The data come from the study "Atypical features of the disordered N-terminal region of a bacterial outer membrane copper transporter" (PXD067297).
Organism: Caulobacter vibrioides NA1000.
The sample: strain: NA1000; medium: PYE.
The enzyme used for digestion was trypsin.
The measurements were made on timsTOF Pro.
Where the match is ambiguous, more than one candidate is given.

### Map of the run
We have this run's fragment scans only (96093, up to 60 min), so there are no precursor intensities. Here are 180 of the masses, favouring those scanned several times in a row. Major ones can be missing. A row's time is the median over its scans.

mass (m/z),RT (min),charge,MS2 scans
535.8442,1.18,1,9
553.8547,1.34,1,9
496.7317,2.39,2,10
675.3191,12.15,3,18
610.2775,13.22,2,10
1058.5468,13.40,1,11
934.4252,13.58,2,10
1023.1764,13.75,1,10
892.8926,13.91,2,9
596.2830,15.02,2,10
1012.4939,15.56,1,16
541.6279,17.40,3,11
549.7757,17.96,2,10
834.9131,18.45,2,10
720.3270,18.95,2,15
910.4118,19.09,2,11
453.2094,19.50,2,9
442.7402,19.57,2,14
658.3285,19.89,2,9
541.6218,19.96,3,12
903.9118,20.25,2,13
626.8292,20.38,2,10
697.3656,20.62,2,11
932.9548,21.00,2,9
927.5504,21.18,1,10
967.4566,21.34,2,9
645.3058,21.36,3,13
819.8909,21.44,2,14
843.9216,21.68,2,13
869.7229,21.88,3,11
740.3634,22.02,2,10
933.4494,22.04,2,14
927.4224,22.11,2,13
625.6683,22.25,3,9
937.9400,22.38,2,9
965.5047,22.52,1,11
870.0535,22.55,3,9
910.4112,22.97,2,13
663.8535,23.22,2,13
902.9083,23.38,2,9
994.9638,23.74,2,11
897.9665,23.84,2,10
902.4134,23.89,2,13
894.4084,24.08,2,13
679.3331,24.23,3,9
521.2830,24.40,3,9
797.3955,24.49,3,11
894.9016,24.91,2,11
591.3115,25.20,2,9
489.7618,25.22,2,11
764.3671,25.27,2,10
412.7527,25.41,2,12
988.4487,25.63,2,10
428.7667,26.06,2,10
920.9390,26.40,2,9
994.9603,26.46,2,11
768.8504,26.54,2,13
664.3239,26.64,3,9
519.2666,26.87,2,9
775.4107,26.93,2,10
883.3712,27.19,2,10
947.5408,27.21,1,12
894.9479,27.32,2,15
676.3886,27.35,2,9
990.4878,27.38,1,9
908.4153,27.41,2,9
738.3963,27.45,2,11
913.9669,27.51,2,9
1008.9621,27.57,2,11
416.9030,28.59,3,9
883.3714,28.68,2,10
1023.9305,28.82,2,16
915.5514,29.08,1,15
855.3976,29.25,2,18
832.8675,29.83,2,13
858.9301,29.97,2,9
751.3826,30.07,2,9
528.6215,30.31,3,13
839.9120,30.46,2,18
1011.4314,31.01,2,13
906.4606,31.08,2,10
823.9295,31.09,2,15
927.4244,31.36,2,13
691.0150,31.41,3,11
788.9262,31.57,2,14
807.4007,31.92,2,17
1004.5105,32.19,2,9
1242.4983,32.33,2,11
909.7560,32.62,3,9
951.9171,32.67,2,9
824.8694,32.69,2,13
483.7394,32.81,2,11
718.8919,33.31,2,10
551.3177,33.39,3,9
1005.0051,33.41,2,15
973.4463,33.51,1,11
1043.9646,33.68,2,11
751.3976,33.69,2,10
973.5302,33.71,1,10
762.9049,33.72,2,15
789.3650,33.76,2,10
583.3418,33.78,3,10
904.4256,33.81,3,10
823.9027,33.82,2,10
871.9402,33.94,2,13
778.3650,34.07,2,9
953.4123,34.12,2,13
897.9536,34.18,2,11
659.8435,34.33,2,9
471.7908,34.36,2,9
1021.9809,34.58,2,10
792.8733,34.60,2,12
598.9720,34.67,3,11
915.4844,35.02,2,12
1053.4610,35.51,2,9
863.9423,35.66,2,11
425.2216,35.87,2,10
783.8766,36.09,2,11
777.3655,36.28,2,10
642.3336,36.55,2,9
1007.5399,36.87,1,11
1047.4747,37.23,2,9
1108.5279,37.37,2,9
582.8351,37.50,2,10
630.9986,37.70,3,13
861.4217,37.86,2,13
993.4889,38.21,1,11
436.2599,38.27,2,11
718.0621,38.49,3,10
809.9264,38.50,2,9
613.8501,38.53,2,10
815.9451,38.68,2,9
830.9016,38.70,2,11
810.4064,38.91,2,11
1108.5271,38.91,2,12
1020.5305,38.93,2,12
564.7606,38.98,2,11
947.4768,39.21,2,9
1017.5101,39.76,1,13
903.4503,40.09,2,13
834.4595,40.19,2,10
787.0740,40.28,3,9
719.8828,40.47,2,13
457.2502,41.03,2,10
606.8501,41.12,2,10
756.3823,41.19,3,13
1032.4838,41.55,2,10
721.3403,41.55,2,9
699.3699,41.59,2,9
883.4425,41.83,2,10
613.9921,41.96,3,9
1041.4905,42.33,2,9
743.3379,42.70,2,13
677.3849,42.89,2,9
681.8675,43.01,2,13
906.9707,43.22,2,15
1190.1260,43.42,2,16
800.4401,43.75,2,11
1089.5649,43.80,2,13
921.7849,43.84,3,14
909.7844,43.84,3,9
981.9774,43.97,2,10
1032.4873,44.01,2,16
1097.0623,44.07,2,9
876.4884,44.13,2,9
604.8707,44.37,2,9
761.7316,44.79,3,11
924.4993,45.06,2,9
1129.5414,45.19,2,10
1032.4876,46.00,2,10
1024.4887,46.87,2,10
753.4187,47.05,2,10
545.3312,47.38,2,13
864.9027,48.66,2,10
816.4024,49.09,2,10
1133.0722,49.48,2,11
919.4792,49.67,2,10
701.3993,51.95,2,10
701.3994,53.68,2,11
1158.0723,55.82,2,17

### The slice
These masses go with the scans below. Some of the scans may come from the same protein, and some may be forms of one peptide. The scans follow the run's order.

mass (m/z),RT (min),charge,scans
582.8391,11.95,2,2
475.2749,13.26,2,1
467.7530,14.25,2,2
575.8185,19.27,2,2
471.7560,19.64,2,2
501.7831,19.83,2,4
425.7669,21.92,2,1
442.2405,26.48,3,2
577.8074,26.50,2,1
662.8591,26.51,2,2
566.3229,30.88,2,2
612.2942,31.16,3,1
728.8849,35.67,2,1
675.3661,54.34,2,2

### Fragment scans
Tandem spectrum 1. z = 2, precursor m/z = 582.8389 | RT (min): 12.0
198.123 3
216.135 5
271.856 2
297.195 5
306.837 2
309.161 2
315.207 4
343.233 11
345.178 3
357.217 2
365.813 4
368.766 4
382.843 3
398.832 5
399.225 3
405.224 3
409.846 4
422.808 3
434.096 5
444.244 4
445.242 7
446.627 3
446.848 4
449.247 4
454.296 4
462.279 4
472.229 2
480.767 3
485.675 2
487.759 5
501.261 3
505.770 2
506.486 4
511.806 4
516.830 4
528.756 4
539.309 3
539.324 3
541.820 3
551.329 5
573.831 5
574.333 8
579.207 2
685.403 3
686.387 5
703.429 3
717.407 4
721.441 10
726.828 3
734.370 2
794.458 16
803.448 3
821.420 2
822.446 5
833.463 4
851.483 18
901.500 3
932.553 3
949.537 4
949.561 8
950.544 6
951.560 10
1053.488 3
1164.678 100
Match: SKVEGIAHPVK
Estimated confidence: confident
Assignments: 343.233 -> y3 +PVK; 551.329 -> y5 +AH; 721.441 -> y7 +GI; 949.537 -> y9 +VE; 539.324 -> y10++ +K; 216.135 -> b2 +SK; 315.207 -> b3 +V; 444.244 -> b4 +E; 501.261 -> b5 +G; 822.446 -> b8 +IAH; 462.279 -> y4-H2O; 833.463 -> y8-NH3; 198.123 -> b2-H2O; 297.195 -> b3-H2O; 901.500 -> b9-H2O; 573.831 -> prec-H2O++; 574.333 -> prec-NH3++; 1164.678 -> prec; 399.225 -> int. VEGI; 405.224 -> int. AHPV

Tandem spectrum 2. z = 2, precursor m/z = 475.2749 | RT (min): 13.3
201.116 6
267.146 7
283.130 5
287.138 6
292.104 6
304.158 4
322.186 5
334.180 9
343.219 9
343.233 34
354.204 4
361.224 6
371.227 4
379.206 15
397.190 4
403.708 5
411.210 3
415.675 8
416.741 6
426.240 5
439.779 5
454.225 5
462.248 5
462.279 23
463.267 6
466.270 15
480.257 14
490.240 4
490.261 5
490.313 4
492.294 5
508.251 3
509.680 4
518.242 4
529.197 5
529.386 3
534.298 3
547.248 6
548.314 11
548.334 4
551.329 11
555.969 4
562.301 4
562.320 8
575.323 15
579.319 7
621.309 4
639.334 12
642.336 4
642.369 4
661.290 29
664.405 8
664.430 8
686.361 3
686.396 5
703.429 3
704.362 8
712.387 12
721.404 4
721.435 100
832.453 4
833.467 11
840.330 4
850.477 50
Relative to scan 1, the neutral mass is about 215.13 Da lighter. The peaks in common include scan 1's y3, y5 and y7.
Match: VEGIAHPVK
Estimated confidence: confident
Assignments: 343.233 -> y3 +PVK; 551.329 -> y5 +AH; 664.405 -> y6 +I; 721.435 -> y7 +G; 361.224 -> y7++; 850.477 -> y8 +E; 304.158 -> b6++; 704.362 -> b7 +P; 462.279 -> y4-H2O; 463.267 -> y4-NH3; 534.298 -> y5-NH3; 832.453 -> y8-H2O; 833.467 -> y8-NH3; 416.741 -> y8-H2O++; 686.361 -> b7-H2O; 466.270 -> prec-H2O++; 322.186 -> int. IAH; 379.206 -> int. GIAH

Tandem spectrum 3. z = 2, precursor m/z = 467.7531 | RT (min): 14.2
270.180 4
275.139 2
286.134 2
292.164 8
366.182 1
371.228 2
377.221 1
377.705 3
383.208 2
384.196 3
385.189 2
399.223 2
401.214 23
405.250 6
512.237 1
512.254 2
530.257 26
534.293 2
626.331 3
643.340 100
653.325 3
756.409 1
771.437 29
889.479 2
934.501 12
Match: YKLEPER
Estimated confidence: confident
Assignments: 401.214 -> y3 +PER; 530.257 -> y4 +E; 643.340 -> y5 +L; 771.437 -> y6 +K; 292.164 -> b2 +YK; 405.250 -> b3 +L; 534.293 -> b4 +E; 383.208 -> y3-H2O; 377.705 -> y6-NH3++; 275.139 -> b2-NH3; 934.501 -> prec; 371.228 -> int. KLE

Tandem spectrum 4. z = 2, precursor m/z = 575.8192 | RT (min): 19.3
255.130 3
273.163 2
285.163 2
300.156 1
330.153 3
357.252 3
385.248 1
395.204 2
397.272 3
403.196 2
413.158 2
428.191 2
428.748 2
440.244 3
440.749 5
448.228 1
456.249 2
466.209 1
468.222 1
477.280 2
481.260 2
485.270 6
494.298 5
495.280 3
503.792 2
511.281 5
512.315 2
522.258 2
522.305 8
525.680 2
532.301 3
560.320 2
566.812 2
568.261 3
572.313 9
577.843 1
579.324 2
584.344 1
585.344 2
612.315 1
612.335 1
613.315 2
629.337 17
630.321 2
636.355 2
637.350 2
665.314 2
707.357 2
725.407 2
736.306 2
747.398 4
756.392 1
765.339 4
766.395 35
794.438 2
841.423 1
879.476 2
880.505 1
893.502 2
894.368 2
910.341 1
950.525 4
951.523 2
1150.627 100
Match: SLALHGGPSGVR
Estimated confidence: confident
Assignments: 572.313 -> y6; 629.337 -> y7 +G; 766.395 -> y8 +H; 879.476 -> y9 +L; 440.244 -> y9++; 950.525 -> y10 +A; 532.301 -> y11++ +L; 385.248 -> b4; 522.305 -> b5 +H; 579.324 -> b6 +G; 636.355 -> b7 +G; 612.315 -> y7-NH3; 357.252 -> a4; 566.812 -> prec-H2O++; 1150.627 -> prec; 951.523 -> y10 isotope

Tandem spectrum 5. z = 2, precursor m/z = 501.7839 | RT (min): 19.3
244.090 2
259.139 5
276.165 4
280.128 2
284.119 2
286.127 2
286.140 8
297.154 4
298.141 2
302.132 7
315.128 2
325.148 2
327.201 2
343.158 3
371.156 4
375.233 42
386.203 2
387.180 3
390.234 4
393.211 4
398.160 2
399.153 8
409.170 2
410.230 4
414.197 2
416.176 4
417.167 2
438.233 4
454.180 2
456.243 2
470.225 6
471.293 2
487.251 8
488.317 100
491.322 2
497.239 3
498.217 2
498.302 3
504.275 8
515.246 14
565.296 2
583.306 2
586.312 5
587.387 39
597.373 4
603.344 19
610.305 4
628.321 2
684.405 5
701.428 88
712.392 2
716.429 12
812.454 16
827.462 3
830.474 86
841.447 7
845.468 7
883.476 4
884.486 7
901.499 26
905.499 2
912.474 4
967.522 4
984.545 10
Match: TAENVIVTR
Estimated confidence: confident
Assignments: 276.165 -> y2 +TR; 375.233 -> y3 +V; 488.317 -> y4 +I; 587.387 -> y5 +V; 701.428 -> y6 +N; 830.474 -> y7 +E; 901.499 -> y8 +A; 302.132 -> b3 +TAE; 416.176 -> b4 +N; 515.246 -> b5 +V; 628.321 -> b6 +I; 259.139 -> y2-NH3; 471.293 -> y4-NH3; 684.405 -> y6-NH3; 812.454 -> y7-H2O; 884.486 -> y8-NH3; 284.119 -> b3-H2O; 398.160 -> b4-H2O; 399.153 -> b4-NH3; 497.239 -> b5-H2O; 498.217 -> b5-NH3; 487.251 -> a5; 244.090 -> int. EN; 315.128 -> int. AEN; 325.148 -> int. ENV-H2O; 327.201 -> int. NVI; 343.158 -> int. ENV; 414.197 -> int. AENV; 456.243 -> int. ENVI
Looks chimeric with: VGEIVNGSVK, 2+, precursor 501.28. Ions: 286.140 -> b3; 390.234 -> y4; 504.275 -> y5; 603.344 -> y6; 716.429 -> y7; 845.468 -> y8

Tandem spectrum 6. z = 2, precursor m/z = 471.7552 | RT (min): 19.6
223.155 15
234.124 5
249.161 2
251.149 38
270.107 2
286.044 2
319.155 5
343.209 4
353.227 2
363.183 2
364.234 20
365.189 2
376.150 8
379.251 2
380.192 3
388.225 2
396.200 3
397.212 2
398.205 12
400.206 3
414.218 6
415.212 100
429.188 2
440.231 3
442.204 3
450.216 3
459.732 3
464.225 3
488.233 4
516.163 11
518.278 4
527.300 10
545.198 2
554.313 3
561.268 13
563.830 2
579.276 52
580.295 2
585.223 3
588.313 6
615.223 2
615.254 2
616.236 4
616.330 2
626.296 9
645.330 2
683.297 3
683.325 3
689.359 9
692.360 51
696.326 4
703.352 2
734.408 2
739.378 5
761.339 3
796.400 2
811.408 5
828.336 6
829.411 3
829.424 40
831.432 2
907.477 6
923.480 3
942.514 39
Match: LHIYPDGK
Estimated confidence: confident
Assignments: 579.276 -> y5; 692.360 -> y6 +I; 829.424 -> y7 +H; 415.212 -> y7++; 251.149 -> b2 +LH; 364.234 -> b3 +I; 527.300 -> b4 +Y; 739.378 -> b6 +PD; 796.400 -> b7 +G; 398.205 -> y4-H2O; 561.268 -> y5-H2O; 811.408 -> y7-H2O; 223.155 -> a2; 270.107 -> int. PDG; 376.150 -> int. YPD

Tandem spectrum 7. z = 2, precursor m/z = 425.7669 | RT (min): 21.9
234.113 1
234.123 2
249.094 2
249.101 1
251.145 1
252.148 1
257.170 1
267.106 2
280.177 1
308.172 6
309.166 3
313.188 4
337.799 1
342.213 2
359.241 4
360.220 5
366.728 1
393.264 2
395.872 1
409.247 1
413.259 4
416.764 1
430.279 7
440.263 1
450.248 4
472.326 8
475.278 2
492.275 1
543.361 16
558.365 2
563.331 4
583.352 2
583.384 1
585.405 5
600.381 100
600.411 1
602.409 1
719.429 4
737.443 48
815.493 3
Match: IHGLAALR
Estimated confidence: confident
Assignments: 359.241 -> y3 +ALR; 430.279 -> y4 +A; 543.361 -> y5 +L; 600.381 -> y6 +G; 737.443 -> y7 +H; 308.172 -> b3 +IHG; 563.331 -> b6 +LAA; 342.213 -> y3-NH3; 583.352 -> y6-NH3; 280.177 -> a3; 416.764 -> prec-H2O++; 313.188 -> int. GLAA

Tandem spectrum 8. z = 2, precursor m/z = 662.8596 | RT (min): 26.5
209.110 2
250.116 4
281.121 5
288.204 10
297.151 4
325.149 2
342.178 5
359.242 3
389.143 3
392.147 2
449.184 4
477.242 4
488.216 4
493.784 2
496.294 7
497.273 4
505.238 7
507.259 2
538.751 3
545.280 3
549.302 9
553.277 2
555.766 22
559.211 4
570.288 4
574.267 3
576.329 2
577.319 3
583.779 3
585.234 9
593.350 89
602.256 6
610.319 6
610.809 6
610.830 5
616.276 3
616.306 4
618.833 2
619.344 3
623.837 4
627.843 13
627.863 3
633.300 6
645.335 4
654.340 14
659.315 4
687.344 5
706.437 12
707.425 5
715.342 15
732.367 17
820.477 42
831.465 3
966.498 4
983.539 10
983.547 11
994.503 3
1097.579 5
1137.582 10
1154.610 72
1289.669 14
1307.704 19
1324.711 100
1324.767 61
Match: AVGNYNLPHAIR
Estimated confidence: confident
Assignments: 288.204 -> y2 +IR; 359.242 -> y3 +A; 496.294 -> y4 +H; 593.350 -> y5 +P; 706.437 -> y6 +L; 820.477 -> y7 +N; 983.539 -> y8 +Y; 1097.579 -> y9 +N; 549.302 -> y9++; 1154.610 -> y10 +G; 342.178 -> b4; 505.238 -> b5 +Y; 732.367 -> b7 +NL; 966.498 -> b9 +PH; 576.329 -> y5-NH3; 1137.582 -> y10-NH3; 618.833 -> y11-NH3++; 325.149 -> b4-NH3; 488.216 -> b5-NH3; 602.256 -> b6-NH3; 715.342 -> b7-NH3; 477.242 -> a5; 654.340 -> prec-NH3++; 1324.711 -> prec

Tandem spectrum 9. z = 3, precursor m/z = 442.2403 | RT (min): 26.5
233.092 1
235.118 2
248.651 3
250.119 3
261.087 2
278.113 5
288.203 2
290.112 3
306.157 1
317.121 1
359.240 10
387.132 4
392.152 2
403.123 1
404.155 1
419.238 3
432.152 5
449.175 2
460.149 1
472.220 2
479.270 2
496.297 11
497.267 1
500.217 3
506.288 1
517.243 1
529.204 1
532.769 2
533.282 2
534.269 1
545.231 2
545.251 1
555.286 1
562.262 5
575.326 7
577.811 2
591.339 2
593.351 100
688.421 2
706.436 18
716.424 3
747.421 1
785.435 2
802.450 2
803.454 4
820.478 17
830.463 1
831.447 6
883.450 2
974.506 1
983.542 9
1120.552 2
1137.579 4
The same neutral mass as scan 8, at another charge and at about the same time. The peaks in common include that scan's y2, y3, y4, y5, y6, y7 and y8.
Match: AVGNYNLPHAIR
Estimated confidence: confident
Assignments: 288.203 -> y2 +IR; 359.240 -> y3 +A; 496.297 -> y4 +H; 248.651 -> y4++; 593.351 -> y5 +P; 706.436 -> y6 +L; 820.478 -> y7 +N; 983.542 -> y8 +Y; 577.811 -> y10++ +GN; 479.270 -> y4-NH3; 803.454 -> y7-NH3; 1137.579 -> y10-NH3; 235.118 -> int. PH; 250.119 -> int. NY-CO; 278.113 -> int. NY; 306.157 -> int. PHA; 419.238 -> int. LPHA; 449.175 -> int. GNYN

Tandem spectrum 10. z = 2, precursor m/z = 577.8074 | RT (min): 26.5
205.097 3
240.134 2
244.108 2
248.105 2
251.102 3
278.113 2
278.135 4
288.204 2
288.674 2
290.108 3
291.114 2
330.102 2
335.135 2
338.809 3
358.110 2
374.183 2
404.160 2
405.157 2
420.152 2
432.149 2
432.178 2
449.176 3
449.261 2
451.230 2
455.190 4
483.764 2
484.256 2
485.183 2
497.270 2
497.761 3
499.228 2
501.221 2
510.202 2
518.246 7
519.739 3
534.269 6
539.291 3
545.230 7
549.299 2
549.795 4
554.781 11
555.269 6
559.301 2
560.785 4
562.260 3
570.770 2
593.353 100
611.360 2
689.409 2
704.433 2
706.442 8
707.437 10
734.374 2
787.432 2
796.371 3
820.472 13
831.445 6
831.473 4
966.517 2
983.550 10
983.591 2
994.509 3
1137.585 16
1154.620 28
Against scan 9, the neutral mass is about 170.10 Da lighter. Shared peaks include scan 9's y2, y5, y6, y7 and y8.
Match: GNYNLPHAIR
Estimated confidence: confident
Assignments: 288.204 -> y2 +IR; 593.353 -> y5 +PHA; 706.442 -> y6 +L; 820.472 -> y7 +N; 983.550 -> y8 +Y; 549.299 -> y9++ +N; 335.135 -> b3 +GNY; 449.176 -> b4 +N; 562.260 -> b5 +L; 796.371 -> b7 +PH; 689.409 -> y6-NH3; 966.517 -> y8-NH3; 483.764 -> y8-NH3++; 432.149 -> b4-NH3; 545.230 -> b5-NH3; 534.269 -> a5; 278.113 -> int. NY

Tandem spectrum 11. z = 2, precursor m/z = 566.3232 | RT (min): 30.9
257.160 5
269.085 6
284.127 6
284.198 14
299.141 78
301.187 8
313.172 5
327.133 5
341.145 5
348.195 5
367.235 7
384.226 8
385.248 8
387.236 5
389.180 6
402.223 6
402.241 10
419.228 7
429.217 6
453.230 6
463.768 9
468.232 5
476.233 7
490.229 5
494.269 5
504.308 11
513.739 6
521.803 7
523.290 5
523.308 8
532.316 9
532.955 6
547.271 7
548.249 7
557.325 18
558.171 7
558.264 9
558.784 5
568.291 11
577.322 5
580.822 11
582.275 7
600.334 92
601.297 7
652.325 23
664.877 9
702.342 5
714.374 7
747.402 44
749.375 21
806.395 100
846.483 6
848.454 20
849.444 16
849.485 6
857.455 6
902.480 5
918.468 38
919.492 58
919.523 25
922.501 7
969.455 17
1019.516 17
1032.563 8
Match: VLATFPTTPGK
Estimated confidence: confident
Assignments: 301.187 -> y3 +PGK; 402.241 -> y4 +T; 600.334 -> y6 +PT; 747.402 -> y7 +F; 848.454 -> y8 +T; 919.492 -> y9 +A; 1032.563 -> y10 +L; 284.198 -> b3 +VLA; 385.248 -> b4 +T; 532.316 -> b5 +F; 384.226 -> y4-H2O; 902.480 -> y9-NH3; 367.235 -> b4-H2O; 557.325 -> prec-H2O++

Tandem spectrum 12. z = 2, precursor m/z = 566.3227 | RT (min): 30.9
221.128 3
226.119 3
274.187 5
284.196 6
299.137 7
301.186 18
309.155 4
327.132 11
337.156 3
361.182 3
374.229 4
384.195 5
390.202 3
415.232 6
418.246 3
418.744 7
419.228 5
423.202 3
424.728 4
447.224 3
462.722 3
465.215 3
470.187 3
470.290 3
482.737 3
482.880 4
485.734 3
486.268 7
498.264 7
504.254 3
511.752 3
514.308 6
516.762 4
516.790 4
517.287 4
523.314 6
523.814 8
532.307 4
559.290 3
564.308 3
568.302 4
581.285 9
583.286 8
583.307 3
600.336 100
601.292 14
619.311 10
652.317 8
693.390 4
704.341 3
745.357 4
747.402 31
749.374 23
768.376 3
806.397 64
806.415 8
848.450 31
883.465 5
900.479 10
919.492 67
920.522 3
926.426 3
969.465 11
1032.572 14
The same precursor as scan 11 and at about the same time. Shared peaks include that scan's b3, b5, y3, y6, y7, y8, y9 and y10.
Match: VLATFPTTPGK
Estimated confidence: confident
Assignments: 301.186 -> y3 +PGK; 600.336 -> y6 +PTT; 747.402 -> y7 +F; 848.450 -> y8 +T; 424.728 -> y8++; 919.492 -> y9 +A; 1032.572 -> y10 +L; 516.790 -> y10++; 284.196 -> b3 +VLA; 532.307 -> b5 +TF; 583.307 -> y6-NH3; 447.224 -> int. TFPT; 517.287 -> y10++ isotope

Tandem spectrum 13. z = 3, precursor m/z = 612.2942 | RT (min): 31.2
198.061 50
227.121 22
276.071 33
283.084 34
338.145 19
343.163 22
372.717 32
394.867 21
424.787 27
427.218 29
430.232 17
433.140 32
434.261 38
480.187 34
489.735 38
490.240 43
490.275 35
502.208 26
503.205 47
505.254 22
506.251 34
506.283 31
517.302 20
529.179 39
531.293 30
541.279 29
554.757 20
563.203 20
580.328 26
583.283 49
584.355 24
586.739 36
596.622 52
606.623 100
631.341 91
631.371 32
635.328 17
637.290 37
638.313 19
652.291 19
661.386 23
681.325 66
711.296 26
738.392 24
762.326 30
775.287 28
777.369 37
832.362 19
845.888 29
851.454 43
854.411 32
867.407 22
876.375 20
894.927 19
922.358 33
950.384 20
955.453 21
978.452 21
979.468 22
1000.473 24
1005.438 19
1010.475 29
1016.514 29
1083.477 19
Match: no reliable match

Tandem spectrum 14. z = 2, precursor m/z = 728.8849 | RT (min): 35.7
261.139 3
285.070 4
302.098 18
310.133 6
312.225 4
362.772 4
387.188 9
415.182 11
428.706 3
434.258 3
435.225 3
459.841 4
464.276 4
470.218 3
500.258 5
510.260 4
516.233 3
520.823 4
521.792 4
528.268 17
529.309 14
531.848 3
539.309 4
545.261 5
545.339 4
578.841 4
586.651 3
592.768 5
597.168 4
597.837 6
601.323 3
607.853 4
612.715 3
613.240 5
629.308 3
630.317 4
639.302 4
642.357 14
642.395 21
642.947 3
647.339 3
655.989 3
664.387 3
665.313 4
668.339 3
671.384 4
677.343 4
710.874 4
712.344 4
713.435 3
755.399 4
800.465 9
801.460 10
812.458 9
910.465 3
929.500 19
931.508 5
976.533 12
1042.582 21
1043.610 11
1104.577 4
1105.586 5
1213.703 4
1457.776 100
Match: DEGLLESALERPK
Estimated confidence: confident
Assignments: 529.309 -> y4; 642.395 -> y5 +L; 713.435 -> y6 +A; 800.465 -> y7 +S; 929.500 -> y8 +E; 1042.582 -> y9 +L; 521.792 -> y9++; 671.384 -> y12++ +EGL; 302.098 -> b3 +DEG; 415.182 -> b4 +L; 528.268 -> b5 +L; 597.837 -> y11-H2O++; 510.260 -> b5-H2O; 639.302 -> b6-H2O; 910.465 -> b9-H2O; 387.188 -> a4

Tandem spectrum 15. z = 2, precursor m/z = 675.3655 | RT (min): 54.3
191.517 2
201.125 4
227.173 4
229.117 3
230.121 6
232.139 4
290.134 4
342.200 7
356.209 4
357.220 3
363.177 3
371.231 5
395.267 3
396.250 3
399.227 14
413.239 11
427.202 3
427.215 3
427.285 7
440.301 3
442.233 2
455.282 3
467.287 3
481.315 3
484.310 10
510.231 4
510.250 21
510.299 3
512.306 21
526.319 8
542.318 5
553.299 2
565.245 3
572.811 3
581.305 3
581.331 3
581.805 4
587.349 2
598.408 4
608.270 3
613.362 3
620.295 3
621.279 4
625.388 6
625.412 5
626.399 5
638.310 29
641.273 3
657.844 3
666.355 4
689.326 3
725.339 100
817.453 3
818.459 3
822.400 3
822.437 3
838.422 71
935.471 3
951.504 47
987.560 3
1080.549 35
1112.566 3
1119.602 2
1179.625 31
Match: AVVELLSQFMGR
Estimated confidence: confident
Assignments: 232.139 -> y2 +GR; 363.177 -> y3 +M; 510.250 -> y4 +F; 638.310 -> y5 +Q; 725.339 -> y6 +S; 838.422 -> y7 +L; 951.504 -> y8 +L; 1080.549 -> y9 +E; 1179.625 -> y10 +V; 399.227 -> b4; 512.306 -> b5 +L; 625.388 -> b6 +L; 987.560 -> b9 +SQF; 621.279 -> y5-NH3; 581.305 -> y10-H2O++; 581.805 -> y10-NH3++; 371.231 -> a4; 484.310 -> a5; 666.355 -> prec-H2O++; 227.173 -> int. LL; 229.117 -> int. VE; 342.200 -> int. VEL

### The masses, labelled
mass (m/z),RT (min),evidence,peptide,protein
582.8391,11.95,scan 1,SKVEGIAHPVK,hisC1
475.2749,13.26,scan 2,VEGIAHPVK,hisC1
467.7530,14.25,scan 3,YKLEPER,hisC1
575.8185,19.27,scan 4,SLALHGGPSGVR,doc
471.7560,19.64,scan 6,LHIYPDGK,hisC1
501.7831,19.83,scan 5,TAENVIVTR,hisC1
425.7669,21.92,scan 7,IHGLAALR,hisC1
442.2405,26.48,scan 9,AVGNYNLPHAIR,hisC1
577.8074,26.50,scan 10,GNYNLPHAIR,hisC1
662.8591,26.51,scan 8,AVGNYNLPHAIR,hisC1
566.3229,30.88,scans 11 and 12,VLATFPTTPGK,hisC1
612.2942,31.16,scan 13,unassigned,-
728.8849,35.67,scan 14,DEGLLESALERPK,doc
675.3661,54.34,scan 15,AVVELLSQFMGR,hisC1

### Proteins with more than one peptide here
- Scans 1, 2, 3, 5, 6, 7, 8, 9, 10, 11, 12 and 15: 10 peptides of Histidinol-phosphate aminotransferase 1 (hisC1, Q9A671). These scans cover residues 17-27, 52-59, 71-77, 204-212, 217-224, 298-308, 326-337 and 348-359 of its 359 residues.
- Scans 4 and 14: 2 peptides of Death on curing toxin protein doc (doc, A0A0H3CDD2). These scans cover residues 22-46 of its 130 residues.